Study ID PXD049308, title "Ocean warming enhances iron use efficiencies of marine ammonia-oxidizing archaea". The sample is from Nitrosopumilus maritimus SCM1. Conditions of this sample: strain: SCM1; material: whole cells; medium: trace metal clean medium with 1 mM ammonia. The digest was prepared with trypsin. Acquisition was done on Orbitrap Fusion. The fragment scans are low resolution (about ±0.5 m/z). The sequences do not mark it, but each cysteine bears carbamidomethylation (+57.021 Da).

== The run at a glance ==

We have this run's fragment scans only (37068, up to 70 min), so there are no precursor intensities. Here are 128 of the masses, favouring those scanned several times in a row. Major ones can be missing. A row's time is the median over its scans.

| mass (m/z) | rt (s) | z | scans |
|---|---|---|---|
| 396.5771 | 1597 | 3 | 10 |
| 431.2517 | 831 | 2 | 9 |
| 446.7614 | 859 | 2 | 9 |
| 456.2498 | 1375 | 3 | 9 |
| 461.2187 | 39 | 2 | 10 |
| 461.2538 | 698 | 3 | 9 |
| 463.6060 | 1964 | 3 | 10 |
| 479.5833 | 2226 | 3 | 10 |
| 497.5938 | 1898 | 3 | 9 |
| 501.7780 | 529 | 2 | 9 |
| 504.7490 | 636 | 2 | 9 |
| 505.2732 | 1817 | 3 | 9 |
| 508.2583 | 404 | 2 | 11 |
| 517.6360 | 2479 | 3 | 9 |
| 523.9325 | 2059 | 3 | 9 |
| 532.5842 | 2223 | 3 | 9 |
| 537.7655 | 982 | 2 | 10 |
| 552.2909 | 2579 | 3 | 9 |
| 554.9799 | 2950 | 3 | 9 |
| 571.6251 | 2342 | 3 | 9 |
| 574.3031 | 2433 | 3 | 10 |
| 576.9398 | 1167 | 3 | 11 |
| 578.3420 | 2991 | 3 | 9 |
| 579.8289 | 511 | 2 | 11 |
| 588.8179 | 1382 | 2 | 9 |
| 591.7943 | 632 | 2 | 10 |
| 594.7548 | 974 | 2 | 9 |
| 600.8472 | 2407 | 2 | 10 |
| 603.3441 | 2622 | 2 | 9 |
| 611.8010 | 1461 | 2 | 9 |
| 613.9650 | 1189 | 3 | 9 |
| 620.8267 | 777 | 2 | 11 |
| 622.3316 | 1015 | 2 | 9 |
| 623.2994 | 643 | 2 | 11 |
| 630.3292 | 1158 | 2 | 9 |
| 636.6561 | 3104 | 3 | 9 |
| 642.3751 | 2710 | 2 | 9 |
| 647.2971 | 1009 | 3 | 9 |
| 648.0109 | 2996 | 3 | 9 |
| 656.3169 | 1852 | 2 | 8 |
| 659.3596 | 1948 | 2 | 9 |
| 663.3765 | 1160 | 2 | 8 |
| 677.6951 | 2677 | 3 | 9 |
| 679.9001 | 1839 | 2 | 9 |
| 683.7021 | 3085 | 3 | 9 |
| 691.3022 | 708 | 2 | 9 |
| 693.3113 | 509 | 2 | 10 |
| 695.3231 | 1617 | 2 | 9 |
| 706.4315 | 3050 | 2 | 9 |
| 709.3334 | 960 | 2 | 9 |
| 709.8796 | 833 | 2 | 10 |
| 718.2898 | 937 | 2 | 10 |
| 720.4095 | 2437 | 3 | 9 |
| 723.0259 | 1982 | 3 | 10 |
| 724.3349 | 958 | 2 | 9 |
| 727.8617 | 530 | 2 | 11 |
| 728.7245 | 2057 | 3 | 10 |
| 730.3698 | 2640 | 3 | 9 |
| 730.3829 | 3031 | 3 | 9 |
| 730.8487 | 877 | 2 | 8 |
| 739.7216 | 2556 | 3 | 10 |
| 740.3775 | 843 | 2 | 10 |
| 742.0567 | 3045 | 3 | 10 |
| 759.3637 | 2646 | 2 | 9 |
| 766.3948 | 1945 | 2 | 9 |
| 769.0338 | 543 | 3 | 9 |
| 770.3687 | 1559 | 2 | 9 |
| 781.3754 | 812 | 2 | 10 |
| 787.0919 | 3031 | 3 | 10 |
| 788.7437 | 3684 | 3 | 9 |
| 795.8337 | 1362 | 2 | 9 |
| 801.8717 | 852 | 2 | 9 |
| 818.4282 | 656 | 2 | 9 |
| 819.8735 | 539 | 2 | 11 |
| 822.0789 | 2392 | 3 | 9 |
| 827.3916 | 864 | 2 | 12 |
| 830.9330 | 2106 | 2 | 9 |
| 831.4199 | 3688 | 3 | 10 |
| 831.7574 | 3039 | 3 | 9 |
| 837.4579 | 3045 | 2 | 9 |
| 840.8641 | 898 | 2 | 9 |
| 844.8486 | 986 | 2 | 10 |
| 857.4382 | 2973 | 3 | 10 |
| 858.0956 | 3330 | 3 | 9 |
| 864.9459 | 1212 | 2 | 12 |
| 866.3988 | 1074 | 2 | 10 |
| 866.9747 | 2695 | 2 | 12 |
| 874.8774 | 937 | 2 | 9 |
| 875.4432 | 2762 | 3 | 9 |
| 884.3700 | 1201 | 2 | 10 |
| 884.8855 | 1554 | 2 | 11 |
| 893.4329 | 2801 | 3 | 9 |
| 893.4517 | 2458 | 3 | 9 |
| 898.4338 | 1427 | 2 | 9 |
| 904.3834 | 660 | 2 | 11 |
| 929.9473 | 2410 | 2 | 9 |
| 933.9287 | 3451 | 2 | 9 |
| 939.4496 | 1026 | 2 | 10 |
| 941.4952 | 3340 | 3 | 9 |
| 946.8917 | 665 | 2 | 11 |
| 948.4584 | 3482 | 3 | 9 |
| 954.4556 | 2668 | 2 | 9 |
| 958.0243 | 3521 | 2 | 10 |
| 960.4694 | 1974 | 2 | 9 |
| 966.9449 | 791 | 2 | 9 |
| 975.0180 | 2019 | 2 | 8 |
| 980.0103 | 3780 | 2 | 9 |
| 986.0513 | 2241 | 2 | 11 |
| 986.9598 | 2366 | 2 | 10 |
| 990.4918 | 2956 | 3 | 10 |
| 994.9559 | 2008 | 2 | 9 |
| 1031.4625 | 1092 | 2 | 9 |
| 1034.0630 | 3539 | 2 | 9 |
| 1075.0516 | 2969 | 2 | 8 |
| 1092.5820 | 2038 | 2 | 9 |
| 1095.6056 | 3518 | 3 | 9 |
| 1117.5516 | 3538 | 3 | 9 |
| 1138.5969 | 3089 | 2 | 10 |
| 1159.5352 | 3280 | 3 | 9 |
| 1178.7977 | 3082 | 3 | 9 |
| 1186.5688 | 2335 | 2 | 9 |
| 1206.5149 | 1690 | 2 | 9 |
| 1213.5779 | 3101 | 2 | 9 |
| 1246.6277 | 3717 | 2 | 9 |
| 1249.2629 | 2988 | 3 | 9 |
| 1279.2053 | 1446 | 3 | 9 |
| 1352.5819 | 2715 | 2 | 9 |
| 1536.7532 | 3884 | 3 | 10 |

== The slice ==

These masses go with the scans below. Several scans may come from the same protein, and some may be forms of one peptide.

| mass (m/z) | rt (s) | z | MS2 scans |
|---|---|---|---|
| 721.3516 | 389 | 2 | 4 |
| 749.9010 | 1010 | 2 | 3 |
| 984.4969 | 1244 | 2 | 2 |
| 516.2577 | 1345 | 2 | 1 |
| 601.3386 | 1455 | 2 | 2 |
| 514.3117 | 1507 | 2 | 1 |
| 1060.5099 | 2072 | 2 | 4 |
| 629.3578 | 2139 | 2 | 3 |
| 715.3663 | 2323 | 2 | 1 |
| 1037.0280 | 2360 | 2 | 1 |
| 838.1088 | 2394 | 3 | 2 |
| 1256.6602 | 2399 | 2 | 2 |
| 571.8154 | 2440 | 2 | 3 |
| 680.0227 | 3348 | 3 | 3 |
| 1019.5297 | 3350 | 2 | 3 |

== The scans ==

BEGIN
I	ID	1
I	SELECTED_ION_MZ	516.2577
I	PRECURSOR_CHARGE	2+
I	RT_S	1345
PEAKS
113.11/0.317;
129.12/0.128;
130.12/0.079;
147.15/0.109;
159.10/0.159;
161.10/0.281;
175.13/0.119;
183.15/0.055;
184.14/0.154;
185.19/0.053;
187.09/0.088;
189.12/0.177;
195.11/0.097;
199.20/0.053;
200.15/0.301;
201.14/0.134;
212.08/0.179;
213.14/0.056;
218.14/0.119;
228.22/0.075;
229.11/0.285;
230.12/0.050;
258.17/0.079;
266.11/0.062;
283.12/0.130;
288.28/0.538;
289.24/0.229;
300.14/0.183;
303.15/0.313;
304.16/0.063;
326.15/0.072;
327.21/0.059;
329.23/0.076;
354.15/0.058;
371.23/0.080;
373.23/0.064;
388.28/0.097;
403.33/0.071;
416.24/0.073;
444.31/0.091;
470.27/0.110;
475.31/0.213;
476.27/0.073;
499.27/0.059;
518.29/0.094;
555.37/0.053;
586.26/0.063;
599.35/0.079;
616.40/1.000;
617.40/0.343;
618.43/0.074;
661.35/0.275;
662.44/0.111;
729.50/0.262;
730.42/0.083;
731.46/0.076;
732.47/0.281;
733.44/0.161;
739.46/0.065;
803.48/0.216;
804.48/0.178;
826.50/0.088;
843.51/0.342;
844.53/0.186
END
Annotated peaks: y1+ +K 147.15, y2+ +A 218.14, y3+ +A 289.24, y4+ +W 475.31, y5+ +W 661.35, y6+ +A 732.47, y7+ +A 803.48, b2+ +NN 229.11, b3+ +A 300.14, b4+ +A 371.23, y1-H2O+ 129.12, y2-H2O+ 200.15, b2-NH3+ 212.08, b3-NH3+ 283.12, b4-NH3+ 354.15, imm(W) 159.10, y4+ iso1 476.27, y5+ iso1 662.44, y6+ iso1 733.44
Sequence: NNAAWWAAK
Confidence: confident
Protein: Secreted periplasmic Zn-dependent protease (Nmar_1647, A9A1M8)

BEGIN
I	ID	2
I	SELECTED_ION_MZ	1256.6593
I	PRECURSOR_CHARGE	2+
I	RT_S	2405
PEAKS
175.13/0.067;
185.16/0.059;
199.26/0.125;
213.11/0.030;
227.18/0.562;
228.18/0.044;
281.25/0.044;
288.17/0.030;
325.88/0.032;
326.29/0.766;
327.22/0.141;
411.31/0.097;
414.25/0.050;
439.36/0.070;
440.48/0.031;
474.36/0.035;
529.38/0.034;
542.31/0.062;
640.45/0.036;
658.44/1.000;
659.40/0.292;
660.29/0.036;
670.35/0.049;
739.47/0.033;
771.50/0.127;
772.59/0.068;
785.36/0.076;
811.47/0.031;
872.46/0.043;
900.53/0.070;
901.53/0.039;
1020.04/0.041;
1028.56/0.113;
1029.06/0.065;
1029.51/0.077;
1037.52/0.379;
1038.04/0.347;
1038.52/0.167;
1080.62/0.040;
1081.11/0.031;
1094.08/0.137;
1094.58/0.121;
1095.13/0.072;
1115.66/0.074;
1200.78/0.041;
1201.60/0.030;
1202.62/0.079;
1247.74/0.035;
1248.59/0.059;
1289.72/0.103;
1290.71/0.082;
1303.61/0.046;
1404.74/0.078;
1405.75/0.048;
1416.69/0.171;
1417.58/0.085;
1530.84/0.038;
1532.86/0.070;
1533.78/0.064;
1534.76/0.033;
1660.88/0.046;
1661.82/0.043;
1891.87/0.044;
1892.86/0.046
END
Annotated peaks: y1+ +R 175.13, y2+ +I 288.17, y3+ +W 474.36, y5+ +PS 658.44, y6+ +I 771.50, y7+ +E 900.53, y8+ +Q 1028.56, y9+ +S 1115.66, y10+ +S 1202.62, y11+ +S 1289.72, y12+ +D 1404.74, y13+ +Q 1532.86, y14+ +Q 1660.88, y18++ 1037.52, y19++ +I 1094.08, b2+ +II 227.18, b3+ +V 326.29, b4+ +I 439.36, y5-H2O+ 640.45, a2+ 199.26, a4+ 411.31, a10+ 1080.62, prec-H2O++ 1247.74, y5+ iso1 659.40, y6+ iso1 772.59, y7+ iso1 901.53, y11+ iso1 1290.71, y12+ iso1 1405.75, y13+ iso1 1533.78, y14+ iso1 1661.82
Sequence: IIVIPSTQQQDSSSQEIPSWIR
Confidence: confident
Protein: Secreted periplasmic Zn-dependent protease (Nmar_1647, A9A1M8)

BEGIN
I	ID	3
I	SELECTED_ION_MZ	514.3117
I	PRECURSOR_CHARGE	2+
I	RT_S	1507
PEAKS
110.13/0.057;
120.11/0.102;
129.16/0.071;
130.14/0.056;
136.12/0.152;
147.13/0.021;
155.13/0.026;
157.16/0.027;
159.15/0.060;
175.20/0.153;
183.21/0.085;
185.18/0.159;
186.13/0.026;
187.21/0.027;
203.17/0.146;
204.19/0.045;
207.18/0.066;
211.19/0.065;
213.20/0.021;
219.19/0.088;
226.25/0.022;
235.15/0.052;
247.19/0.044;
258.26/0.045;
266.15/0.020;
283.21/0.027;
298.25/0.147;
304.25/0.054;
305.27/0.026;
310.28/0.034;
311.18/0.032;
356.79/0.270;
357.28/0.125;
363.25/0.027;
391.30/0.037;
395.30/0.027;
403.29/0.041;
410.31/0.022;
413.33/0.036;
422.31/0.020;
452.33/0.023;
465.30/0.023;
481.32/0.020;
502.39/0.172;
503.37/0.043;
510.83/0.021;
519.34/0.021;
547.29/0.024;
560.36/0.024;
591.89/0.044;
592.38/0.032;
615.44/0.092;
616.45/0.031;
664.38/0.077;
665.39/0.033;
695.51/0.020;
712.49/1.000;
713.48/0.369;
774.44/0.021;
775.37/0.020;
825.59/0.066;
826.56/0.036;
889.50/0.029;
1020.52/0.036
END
Annotated peaks: y3+ +IDR 403.29, y4+ +V 502.39, y5+ +I 615.44, y6+ +P 712.49, y6++ 356.79, b2+ +TT 203.17, b4+ +IP 413.33, y1-H2O+ 157.16, y6-NH3+ 695.51, b2-H2O+ 185.18, b3-H2O+ 298.25, b4-H2O+ 395.30, y1+ or a2+ 175.20, y4+ iso1 503.37, y5+ iso1 616.45, y6+ iso1 713.48
Sequence: TTIPIVIDR
Confidence: confident
Protein: Secreted periplasmic Zn-dependent protease (Nmar_1647, A9A1M8)

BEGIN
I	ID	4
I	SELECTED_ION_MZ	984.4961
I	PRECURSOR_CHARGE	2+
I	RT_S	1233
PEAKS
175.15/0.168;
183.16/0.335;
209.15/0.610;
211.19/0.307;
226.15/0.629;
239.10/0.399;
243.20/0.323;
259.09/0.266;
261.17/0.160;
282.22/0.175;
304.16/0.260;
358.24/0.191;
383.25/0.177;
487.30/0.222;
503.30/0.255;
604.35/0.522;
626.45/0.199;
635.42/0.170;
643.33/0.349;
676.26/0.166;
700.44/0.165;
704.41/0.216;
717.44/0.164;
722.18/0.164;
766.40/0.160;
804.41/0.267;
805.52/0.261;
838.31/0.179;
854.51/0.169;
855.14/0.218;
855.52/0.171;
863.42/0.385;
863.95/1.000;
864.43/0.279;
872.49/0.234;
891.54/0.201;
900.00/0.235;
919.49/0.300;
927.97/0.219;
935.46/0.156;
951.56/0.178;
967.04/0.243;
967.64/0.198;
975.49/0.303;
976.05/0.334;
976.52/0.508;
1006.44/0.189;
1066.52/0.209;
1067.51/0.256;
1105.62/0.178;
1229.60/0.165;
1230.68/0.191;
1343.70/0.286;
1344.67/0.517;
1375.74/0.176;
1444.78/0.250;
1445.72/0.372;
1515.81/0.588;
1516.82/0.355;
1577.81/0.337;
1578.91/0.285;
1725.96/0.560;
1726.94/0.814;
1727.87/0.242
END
Annotated peaks: y2+ +NK 261.17, y4+ +QN 503.30, y5+ +T 604.35, y6+ +I 717.44, y7+ +S 804.41, y8+ +F 951.56, y9+ +D 1066.52, y10+ +Y 1229.60, y11+ +N 1343.70, y12+ +T 1444.78, y13+ +A 1515.81, y15+ +PI 1725.96, y15++ 863.42, b2+ +NK 243.20, b11++ 626.45, y3-NH3+ 358.24, y6-NH3+ 700.44, b2-NH3+ 226.15, b15++ or y15-H2O++ 854.51, prec-H2O++ 975.49, y13+ iso1 1516.82
Sequence: NKPIATNYDFSITQNNK
Confidence: confident
Protein: Secreted periplasmic Zn-dependent protease (Nmar_1647, A9A1M8)

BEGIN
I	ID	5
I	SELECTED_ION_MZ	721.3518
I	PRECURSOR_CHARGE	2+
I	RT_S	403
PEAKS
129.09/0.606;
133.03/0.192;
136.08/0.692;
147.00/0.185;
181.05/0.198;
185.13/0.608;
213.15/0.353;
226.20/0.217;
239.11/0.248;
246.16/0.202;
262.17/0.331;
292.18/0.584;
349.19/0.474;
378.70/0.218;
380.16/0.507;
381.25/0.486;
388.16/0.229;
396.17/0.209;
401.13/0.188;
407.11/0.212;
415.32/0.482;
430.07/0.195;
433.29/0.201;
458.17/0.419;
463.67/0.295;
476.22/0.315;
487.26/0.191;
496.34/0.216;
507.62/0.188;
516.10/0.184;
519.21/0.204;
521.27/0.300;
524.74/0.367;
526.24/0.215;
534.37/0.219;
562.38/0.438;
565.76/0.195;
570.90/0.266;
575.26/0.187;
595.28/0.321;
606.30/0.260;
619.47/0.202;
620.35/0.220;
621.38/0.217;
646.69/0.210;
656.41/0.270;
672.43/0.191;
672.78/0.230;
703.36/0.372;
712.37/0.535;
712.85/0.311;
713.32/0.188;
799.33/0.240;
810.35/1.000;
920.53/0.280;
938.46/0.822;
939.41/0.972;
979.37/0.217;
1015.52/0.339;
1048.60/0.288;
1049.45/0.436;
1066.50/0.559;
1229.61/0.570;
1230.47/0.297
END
Annotated peaks: y2+ +SR 262.17, y8+ 810.35, y9+ +Q 938.46, y10+ +Q 1066.50, y11+ +Y 1229.61, b2+ +VI 213.15, y11-H2O++ 606.30, b4-NH3+ 487.26, a2+ 185.13, prec-H2O++ 712.37, imm(Y) 136.08, y11+ iso1 1230.47
Sequence: VIYQQSGTSTDSR
Confidence: confident
Protein: Secreted periplasmic Zn-dependent protease (Nmar_1647, A9A1M8)

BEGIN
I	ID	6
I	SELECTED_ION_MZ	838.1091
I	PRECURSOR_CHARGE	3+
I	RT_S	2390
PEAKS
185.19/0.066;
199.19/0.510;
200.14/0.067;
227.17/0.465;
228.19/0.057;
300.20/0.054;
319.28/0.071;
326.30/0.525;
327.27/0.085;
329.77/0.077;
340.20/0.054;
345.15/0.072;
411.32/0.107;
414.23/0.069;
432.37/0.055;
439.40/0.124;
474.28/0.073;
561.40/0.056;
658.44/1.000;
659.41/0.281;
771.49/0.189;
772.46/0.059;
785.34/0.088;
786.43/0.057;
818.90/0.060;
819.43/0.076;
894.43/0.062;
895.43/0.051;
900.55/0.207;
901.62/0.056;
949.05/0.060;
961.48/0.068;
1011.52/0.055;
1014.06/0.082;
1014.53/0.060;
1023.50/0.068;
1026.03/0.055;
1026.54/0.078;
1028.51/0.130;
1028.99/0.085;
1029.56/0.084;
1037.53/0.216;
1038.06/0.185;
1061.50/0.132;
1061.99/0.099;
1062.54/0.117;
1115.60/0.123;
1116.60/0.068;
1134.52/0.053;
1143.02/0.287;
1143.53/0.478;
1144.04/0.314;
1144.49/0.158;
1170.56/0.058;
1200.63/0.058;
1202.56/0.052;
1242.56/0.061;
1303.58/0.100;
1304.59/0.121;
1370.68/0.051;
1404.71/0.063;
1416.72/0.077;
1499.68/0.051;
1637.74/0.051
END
The same neutral mass as scan 2, at another charge and at about the same time. Shared peaks include that scan's y5+, y6+, y7+, y8+, y9+, y10+, y12+ and y18++.
Annotated peaks: y3+ +WIR 474.28, y4+ +S 561.40, y5+ +P 658.44, y5++ 329.77, y6+ +I 771.49, y7+ +E 900.55, y8+ +Q 1028.51, y9+ +S 1115.60, y10+ +S 1202.56, y12+ +DS 1404.71, y18++ 1037.53, y20++ +VI 1143.53, b2+ +II 227.17, b3+ +V 326.30, b4+ +I 439.40, a2+ 199.19, a4+ 411.32, y18-NH3++ or y18-H2O++ 1028.99, y5+ iso1 659.41, y6+ iso1 772.46, y7+ iso1 901.62, y9+ iso1 1116.60
Sequence: IIVIPSTQQQDSSSQEIPSWIR
Confidence: confident
Protein: Secreted periplasmic Zn-dependent protease (Nmar_1647, A9A1M8)

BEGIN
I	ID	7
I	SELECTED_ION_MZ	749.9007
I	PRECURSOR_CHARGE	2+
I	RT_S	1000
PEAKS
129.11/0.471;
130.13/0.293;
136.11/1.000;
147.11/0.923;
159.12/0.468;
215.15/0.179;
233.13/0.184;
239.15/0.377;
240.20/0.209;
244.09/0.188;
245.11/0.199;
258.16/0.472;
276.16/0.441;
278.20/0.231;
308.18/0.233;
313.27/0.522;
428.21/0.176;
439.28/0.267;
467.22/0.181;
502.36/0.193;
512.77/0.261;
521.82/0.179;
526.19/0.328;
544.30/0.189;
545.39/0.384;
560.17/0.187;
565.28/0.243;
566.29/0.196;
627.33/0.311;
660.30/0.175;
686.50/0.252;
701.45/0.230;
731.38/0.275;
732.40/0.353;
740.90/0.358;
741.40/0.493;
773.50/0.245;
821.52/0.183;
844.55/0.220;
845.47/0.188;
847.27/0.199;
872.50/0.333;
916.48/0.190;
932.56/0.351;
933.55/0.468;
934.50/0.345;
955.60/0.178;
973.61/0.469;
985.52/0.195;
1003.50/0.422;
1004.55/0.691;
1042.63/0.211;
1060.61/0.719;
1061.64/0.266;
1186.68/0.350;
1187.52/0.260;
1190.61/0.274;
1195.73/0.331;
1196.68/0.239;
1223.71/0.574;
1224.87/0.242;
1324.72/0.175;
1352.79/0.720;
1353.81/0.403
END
Annotated peaks: y1+ +K 147.11, y2+ +E 276.16, y3+ +Y 439.28, y4+ +S 526.19, y5+ +T 627.33, y9++ 545.39, y10+ +P 1186.68, b3+ +VGR 313.27, b6+ +PLY 686.50, b7+ +S 773.50, b8+ +V 872.50, b9+ +T 973.61, b10+ +S 1060.61, b11+ +Y 1223.71, b12+ +E 1352.79, b9-H2O+ 955.60, b10-H2O+ 1042.63, a2+ 129.11, a8+ 844.55, y11-H2O+ or a12+ 1324.72, prec-H2O++ 740.90, imm(Y) 136.11, b10+ iso1 1061.64, y10+ iso1 1187.52, b11+ iso1 1224.87, b12+ iso1 1353.81
Sequence: VGRPLYSVTSYEK
Confidence: confident
Protein: Uncharacterized protein (Nmar_0304, A9A416)

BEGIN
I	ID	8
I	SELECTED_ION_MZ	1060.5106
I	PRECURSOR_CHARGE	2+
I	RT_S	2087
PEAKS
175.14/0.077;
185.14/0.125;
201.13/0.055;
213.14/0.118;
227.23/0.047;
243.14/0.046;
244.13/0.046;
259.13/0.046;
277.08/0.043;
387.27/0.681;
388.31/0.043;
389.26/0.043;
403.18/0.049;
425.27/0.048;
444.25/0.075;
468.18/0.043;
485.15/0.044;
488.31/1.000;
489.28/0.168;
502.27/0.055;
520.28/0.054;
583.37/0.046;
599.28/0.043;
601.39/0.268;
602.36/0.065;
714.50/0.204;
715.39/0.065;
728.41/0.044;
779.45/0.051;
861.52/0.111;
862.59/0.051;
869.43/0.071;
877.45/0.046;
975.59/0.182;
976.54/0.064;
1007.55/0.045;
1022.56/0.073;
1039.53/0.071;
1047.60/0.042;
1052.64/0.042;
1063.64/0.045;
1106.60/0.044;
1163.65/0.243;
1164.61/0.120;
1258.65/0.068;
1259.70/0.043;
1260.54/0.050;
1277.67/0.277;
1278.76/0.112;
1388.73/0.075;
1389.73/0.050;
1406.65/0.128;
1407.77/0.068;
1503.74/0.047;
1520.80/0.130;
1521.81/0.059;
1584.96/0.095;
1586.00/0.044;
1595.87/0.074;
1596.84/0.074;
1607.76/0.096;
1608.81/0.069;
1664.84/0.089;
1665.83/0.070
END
Annotated peaks: y1+ +R 175.14, y3+ +PD 387.27, y4+ +T 488.31, y5+ +I 601.39, y6+ +L 714.50, y7+ +F 861.52, y8+ +N 975.59, y9+ +M 1106.60, y10+ +G 1163.65, y11+ +N 1277.67, y13+ +NE 1520.80, y14+ +S 1607.76, y15+ +G 1664.84, b2+ +VL 213.14, y13-NH3+ 1503.74, a2+ 185.14, b13+ or y12+ 1406.65, y3+ iso1 388.31, y4+ iso1 489.28, y5+ iso1 602.36, y6+ iso1 715.39, y7+ iso1 862.59, y8+ iso1 976.54, y10+ iso1 1164.61, y11+ iso1 1278.76, y13+ iso1 1521.81, y14+ iso1 1608.81, y15+ iso1 1665.83
Sequence: VLENGSNENGMNFLITPDR
Confidence: confident
Protein: Secreted periplasmic Zn-dependent protease (Nmar_1647, A9A1M8)

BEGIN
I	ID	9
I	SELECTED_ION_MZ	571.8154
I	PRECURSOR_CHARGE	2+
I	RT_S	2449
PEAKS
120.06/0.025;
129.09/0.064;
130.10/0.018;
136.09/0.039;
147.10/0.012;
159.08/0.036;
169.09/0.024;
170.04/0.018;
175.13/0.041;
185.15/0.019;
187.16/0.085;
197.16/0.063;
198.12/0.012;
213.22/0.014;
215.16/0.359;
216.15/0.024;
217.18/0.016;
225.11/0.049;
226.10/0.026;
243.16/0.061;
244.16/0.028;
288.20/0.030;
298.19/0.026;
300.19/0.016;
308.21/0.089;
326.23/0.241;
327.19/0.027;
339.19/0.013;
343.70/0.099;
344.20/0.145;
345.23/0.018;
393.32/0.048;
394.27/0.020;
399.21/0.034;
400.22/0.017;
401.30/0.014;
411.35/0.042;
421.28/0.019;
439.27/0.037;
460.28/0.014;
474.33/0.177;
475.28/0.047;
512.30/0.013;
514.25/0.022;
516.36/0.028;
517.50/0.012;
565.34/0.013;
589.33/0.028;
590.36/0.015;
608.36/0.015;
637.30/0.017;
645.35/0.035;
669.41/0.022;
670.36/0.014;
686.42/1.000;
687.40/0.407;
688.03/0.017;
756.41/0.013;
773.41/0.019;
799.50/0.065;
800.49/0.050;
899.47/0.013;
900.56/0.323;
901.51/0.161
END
Annotated peaks: y1+ +R 175.13, y2+ +I 288.20, y3+ +W 474.33, y4+ +D 589.33, y5+ +P 686.42, y5++ 343.70, y6+ +I 799.50, y7+ +T 900.56, b2+ +EI 243.16, b3+ +T 344.20, b2-H2O+ 225.11, b3-H2O+ 326.23, b4-H2O+ 439.27, a2+ 215.16, imm(W) 159.08, y3+ iso1 475.28, y4+ iso1 590.36, y5+ iso1 687.40, y7+ iso1 901.51
Sequence: EITIPDWIR
Confidence: confident
Protein: Secreted periplasmic Zn-dependent protease (Nmar_1647, A9A1M8)

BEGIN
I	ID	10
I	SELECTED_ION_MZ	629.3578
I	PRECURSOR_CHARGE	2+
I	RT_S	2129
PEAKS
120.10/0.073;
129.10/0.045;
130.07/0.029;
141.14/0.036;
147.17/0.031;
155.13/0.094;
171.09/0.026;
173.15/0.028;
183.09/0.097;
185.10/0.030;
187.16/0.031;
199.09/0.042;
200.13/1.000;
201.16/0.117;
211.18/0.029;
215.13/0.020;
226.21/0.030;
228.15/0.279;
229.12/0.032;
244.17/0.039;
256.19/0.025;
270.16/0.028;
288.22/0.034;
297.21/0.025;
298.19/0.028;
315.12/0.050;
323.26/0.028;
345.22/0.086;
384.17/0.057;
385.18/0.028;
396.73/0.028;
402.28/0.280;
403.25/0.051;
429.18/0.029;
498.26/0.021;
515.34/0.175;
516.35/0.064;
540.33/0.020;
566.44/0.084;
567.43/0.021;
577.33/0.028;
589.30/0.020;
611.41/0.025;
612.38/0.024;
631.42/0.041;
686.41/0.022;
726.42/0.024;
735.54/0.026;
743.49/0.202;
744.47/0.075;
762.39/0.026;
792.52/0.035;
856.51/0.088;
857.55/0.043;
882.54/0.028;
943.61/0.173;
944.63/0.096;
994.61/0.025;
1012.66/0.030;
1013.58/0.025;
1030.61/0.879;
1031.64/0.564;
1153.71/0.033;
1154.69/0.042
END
Annotated peaks: y1+ +K 147.17, y3+ +PT 345.22, y7+ 743.49, y9+ +SL 943.61, y10+ +S 1030.61, b2+ +NI 228.15, b3+ +S 315.12, y1-H2O+ 129.10, y10-H2O+ 1012.66, b2-NH3+ 211.18, b3-H2O+ 297.21, b3-NH3+ 298.19, b5-NH3+ 498.26, b6-NH3+ 611.41, a2+ 200.13, y4+ or b4+ 402.28, b5+ or y5+ 515.34, y8+ or b8+ 856.51, y7+ iso1 744.47, y9+ iso1 944.63, y10+ iso1 1031.64
Sequence: NISSLLDIGPTK
Confidence: confident
Protein: Uncharacterized protein (Nmar_0304, A9A416)

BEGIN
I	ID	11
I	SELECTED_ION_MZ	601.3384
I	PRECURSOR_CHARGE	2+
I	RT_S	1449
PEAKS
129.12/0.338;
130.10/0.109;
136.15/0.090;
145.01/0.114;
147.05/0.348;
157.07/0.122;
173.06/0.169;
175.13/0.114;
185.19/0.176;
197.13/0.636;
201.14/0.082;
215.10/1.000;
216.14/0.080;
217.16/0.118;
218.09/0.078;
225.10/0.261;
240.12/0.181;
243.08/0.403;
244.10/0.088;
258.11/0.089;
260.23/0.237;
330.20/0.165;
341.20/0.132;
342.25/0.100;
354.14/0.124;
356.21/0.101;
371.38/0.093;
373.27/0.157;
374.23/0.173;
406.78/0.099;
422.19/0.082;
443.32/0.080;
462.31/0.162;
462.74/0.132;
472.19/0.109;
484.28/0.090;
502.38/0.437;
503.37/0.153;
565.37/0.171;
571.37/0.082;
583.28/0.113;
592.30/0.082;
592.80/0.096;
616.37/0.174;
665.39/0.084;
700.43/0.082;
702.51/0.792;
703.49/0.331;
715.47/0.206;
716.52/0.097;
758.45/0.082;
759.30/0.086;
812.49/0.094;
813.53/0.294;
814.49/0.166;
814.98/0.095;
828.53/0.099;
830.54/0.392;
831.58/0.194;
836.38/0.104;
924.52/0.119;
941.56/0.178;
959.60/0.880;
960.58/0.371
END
Annotated peaks: y1+ +K 147.05, y2+ +L 260.23, y3+ +I 373.27, y4+ +E 502.38, y6+ +TV 702.51, y7+ +Q 830.54, y8+ +E 959.60, b2+ +EI 243.08, b6+ 700.43, y1-H2O+ 129.12, y7-NH3+ 813.53, y8-H2O+ 941.56, b2-H2O+ 225.10, b3-H2O+ 354.14, b5-H2O+ 583.28, b8-H2O+ 924.52, a2+ 215.10, a4+ 472.19, y7-H2O+ or b7-NH3+ 812.49, prec-H2O++ 592.30, y4+ iso1 503.37, y6+ iso1 703.49, y7-NH3+ iso1 814.49, y7+ iso1 831.58, y8+ iso1 960.58
Sequence: EIEQTVEILK
Confidence: fairly confident
Protein: cysteine desulfurase (Nmar_0341, A9A453)

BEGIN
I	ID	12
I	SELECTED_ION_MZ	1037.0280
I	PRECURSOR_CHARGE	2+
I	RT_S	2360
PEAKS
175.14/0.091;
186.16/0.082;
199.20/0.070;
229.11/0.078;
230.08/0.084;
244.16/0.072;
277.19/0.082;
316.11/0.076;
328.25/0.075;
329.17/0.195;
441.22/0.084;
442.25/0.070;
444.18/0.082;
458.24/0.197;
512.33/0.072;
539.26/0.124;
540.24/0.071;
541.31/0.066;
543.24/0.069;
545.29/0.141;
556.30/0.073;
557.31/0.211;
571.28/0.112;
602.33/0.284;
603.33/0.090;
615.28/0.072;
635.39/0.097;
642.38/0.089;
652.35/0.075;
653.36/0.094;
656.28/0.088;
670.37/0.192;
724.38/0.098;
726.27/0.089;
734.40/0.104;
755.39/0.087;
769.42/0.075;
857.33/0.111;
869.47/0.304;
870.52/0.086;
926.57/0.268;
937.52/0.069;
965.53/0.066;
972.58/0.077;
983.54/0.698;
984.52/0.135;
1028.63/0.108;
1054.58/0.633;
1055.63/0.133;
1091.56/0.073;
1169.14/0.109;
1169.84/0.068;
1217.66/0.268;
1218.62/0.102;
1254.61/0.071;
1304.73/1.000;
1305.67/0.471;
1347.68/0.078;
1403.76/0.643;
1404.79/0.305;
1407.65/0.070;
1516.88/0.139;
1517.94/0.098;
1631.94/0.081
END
Annotated peaks: y1+ +R 175.14, y4+ +PCL 545.29, y5+ +G 602.33, y8+ +PGL 869.47, y9+ +G 926.57, y10+ +G 983.54, y11+ +A 1054.58, y12+ +Y 1217.66, y13+ +S 1304.73, y14+ +V 1403.76, y15+ +I 1516.88, y16+ +D 1631.94, b3+ +VND 329.17, b4+ +L 442.25, b5+ +D 557.31, b6+ +I 670.37, b7+ +V 769.42, y7-NH3+ 755.39, y10-H2O+ 965.53, b5-H2O+ 539.26, b6-H2O+ 652.35, b6-NH3+ 653.36, a2+ 186.16, a6+ 642.38, y5+ iso1 603.33, y8+ iso1 870.52, y10+ iso1 984.52, y11+ iso1 1055.63, y12+ iso1 1218.62, y13+ iso1 1305.67, y14+ iso1 1404.79, y15+ iso1 1517.94
Sequence: VNDLDIVSYAGGPGLGPCLR
Confidence: confident
Protein: tRNA N6-adenosine threonylcarbamoyltransferase (kae1, A9A4X5)

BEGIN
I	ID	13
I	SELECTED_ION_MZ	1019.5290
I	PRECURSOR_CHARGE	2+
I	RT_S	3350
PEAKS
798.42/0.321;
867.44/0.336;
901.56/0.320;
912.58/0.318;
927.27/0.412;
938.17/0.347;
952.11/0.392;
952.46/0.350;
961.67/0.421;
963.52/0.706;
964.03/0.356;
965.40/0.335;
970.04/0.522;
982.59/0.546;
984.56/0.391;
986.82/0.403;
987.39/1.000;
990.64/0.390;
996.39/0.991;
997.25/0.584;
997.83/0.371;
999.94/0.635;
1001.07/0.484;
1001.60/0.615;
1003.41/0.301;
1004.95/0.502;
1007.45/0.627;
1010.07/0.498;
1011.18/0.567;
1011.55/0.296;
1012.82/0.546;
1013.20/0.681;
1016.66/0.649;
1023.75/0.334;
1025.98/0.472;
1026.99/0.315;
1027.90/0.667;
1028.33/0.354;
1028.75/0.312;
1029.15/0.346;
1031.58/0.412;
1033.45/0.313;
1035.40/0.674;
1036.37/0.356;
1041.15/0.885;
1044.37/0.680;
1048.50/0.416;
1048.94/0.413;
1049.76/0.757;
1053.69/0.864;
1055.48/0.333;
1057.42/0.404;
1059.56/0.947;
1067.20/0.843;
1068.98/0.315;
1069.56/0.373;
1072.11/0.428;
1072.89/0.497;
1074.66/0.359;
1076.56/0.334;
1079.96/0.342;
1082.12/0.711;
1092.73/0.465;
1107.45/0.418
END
Annotated peaks: y8+ 963.52
Sequence: QIDDQTFVQGLEYLIQK
Confidence: tentative
Protein: Secreted periplasmic Zn-dependent protease (Nmar_1647, A9A1M8), if the peptide is right

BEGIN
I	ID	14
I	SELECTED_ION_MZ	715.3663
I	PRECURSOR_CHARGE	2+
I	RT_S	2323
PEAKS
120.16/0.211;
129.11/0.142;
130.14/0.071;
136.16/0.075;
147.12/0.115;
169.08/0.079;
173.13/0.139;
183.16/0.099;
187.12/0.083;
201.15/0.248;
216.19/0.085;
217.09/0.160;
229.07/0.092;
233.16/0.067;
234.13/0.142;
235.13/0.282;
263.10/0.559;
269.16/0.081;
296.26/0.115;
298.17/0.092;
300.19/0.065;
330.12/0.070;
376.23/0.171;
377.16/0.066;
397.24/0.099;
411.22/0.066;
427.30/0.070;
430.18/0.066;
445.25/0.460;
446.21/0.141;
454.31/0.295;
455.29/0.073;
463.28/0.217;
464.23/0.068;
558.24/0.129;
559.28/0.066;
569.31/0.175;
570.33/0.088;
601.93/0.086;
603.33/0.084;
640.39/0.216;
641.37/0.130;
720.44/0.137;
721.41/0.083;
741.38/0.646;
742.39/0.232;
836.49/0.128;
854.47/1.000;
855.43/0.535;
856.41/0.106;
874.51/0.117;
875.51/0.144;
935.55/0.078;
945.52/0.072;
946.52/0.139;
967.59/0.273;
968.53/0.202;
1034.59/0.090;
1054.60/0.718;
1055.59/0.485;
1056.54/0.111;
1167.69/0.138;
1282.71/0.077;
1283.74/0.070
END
Annotated peaks: y1+ +K 147.12, y2+ +S 234.13, y3+ +Y 397.24, y4+ +G 454.31, y5+ +D 569.31, y6+ +A 640.39, y7+ +T 741.38, y8+ +L 854.47, y9+ +I 967.59, y10+ +S 1054.60, y11+ +I 1167.69, y12+ +D 1282.71, b2+ +FD 263.10, b3+ +I 376.23, b4+ +S 463.28, y1-H2O+ 129.11, y2-H2O+ 216.19, y2-NH3+ 217.09, y8-H2O+ 836.49, b4-H2O+ 445.25, b5-H2O+ 558.24, a2+ 235.13, imm(Y) 136.16, b4-H2O+ iso1 446.21, y4+ iso1 455.29, b4+ iso1 464.23, y5+ iso1 570.33, y7+ iso1 742.39, y8+ iso1 855.43, y9+ iso1 968.53, y10+ iso1 1055.59
Sequence: FDISILTADGYSK
Confidence: confident
Protein: Secreted periplasmic Zn-dependent protease (Nmar_1647, A9A1M8)

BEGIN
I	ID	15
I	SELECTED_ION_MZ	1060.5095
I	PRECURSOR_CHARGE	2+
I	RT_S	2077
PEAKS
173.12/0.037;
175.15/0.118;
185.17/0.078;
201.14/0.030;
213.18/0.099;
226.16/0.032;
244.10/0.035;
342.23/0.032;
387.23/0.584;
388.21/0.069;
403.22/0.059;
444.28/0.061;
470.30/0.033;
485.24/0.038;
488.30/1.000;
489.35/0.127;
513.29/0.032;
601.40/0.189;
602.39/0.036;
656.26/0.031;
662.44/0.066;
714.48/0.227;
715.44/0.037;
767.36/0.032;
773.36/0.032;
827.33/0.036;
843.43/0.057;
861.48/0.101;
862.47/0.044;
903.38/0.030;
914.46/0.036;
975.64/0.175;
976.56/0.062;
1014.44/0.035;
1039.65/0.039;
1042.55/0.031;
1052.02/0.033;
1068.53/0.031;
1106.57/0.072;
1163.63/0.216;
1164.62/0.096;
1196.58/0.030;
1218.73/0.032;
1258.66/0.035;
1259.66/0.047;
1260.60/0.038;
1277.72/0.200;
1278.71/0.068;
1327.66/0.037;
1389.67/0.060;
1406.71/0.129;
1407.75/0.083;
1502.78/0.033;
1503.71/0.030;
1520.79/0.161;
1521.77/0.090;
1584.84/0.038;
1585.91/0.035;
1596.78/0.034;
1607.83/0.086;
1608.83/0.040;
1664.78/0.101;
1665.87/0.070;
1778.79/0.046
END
The same precursor as scan 8 and at about the same time. The peaks in common include that scan's y7+, y8+, y9+, y10+, y11+, y13+, y14+ and y15+.
Annotated peaks: y1+ +R 175.15, y3+ +PD 387.23, y4+ +T 488.30, y5+ +I 601.40, y7+ +FL 861.48, y8+ +N 975.64, y9+ +M 1106.57, y10+ +G 1163.63, y11+ +N 1277.72, y12+ +E 1406.71, y13+ +N 1520.79, y14+ +S 1607.83, y15+ +G 1664.78, y16+ +N 1778.79, b2+ +VL 213.18, b3+ +E 342.23, b5+ +NG 513.29, b8+ +SNE 843.43, b10+ +NG 1014.44, y4-H2O+ 470.30, a2+ 185.17, a5+ 485.24, y6+ or b7+ 714.48, y3+ iso1 388.21, y4+ iso1 489.35, y5+ iso1 602.39, y7+ iso1 862.47, y8+ iso1 976.56, y10+ iso1 1164.62, y11+ iso1 1278.71, y12+ iso1 1407.75, y13+ iso1 1521.77, y14+ iso1 1608.83, y15+ iso1 1665.87
Sequence: VLENGSNENGMNFLITPDR
Confidence: confident
Protein: Secreted periplasmic Zn-dependent protease (Nmar_1647, A9A1M8)

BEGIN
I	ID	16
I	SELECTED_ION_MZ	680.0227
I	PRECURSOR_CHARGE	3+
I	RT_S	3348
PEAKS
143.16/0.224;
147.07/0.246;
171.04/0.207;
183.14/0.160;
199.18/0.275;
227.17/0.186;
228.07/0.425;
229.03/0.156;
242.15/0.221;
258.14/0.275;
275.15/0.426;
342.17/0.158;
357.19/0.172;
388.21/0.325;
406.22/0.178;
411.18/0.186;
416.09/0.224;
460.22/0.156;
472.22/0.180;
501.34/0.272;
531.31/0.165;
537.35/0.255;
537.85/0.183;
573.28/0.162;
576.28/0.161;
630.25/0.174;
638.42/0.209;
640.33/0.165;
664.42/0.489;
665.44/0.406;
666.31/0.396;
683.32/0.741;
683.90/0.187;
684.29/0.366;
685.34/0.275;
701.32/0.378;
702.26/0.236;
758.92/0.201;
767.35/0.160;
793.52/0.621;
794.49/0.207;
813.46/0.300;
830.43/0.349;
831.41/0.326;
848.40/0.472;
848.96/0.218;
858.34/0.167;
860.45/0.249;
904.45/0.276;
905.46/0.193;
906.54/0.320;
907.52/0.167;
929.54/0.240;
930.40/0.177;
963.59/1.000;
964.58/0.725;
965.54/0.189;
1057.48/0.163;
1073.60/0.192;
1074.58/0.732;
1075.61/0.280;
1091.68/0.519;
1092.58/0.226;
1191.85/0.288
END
Annotated peaks: y1+ +K 147.07, y2+ +Q 275.15, y3+ +I 388.21, y4+ +L 501.34, y5+ +Y 664.42, y6+ +E 793.52, y7+ +L 906.54, y8+ +G 963.59, y9+ +Q 1091.68, b2+ +QI 242.15, b3+ +D 357.19, b4+ +D 472.22, b6+ +QT 701.32, b7+ +F 848.40, y2-NH3+ 258.14, y9-H2O+ 1073.60, y9-H2O++ 537.35, b6-H2O+ 683.32, b7-H2O+ 830.43, b9-H2O+ 1057.48, y6+ iso1 794.49, y7+ iso1 907.52, y8+ iso1 964.58, y9+ iso1 1092.58
Sequence: QIDDQTFVQGLEYLIQK
Confidence: confident
Protein: Secreted periplasmic Zn-dependent protease (Nmar_1647, A9A1M8)

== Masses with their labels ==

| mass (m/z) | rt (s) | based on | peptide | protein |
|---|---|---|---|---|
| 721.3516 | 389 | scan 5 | VIYQQSGTSTDSR | Secreted periplasmic Zn-dependent protease (A9A1M8) |
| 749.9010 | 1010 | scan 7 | VGRPLYSVTSYEK | Uncharacterized protein (A9A416) |
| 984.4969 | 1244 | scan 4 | NKPIATNYDFSITQNNK | Secreted periplasmic Zn-dependent protease (A9A1M8) |
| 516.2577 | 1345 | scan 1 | NNAAWWAAK | Secreted periplasmic Zn-dependent protease (A9A1M8) |
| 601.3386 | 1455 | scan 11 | EIEQTVEILK | cysteine desulfurase (A9A453) |
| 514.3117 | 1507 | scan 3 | TTIPIVIDR | Secreted periplasmic Zn-dependent protease (A9A1M8) |
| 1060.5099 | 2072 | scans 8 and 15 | VLENGSNENGMNFLITPDR | Secreted periplasmic Zn-dependent protease (A9A1M8) |
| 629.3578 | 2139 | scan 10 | NISSLLDIGPTK | Uncharacterized protein (A9A416) |
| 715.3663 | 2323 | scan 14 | FDISILTADGYSK | Secreted periplasmic Zn-dependent protease (A9A1M8) |
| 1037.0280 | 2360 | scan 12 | VNDLDIVSYAGGPGLGPCLR | kae1 |
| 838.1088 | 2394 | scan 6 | IIVIPSTQQQDSSSQEIPSWIR | Secreted periplasmic Zn-dependent protease (A9A1M8) |
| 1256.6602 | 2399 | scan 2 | IIVIPSTQQQDSSSQEIPSWIR | Secreted periplasmic Zn-dependent protease (A9A1M8) |
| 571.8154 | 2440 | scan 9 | EITIPDWIR | Secreted periplasmic Zn-dependent protease (A9A1M8) |
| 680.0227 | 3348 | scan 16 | QIDDQTFVQGLEYLIQK | Secreted periplasmic Zn-dependent protease (A9A1M8) |
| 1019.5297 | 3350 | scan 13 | QIDDQTFVQGLEYLIQK (uncertain) | Secreted periplasmic Zn-dependent protease (A9A1M8), if the peptide is right |

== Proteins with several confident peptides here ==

- Scans 1, 2, 3, 4, 5, 6, 8, 9, 14, 15 and 16: 9 peptides of Secreted periplasmic Zn-dependent protease (Nmar_1647, A9A1M8). These scans cover residues 165-177, 305-323, 367-396, 429-437, 443-451 and 479-526 of its 531 residues. Scan 13 may belong here too.
- Scans 7 and 10: 2 peptides of Uncharacterized protein (Nmar_0304, A9A416). These scans cover residues 70-82 and 117-128 of its 129 residues.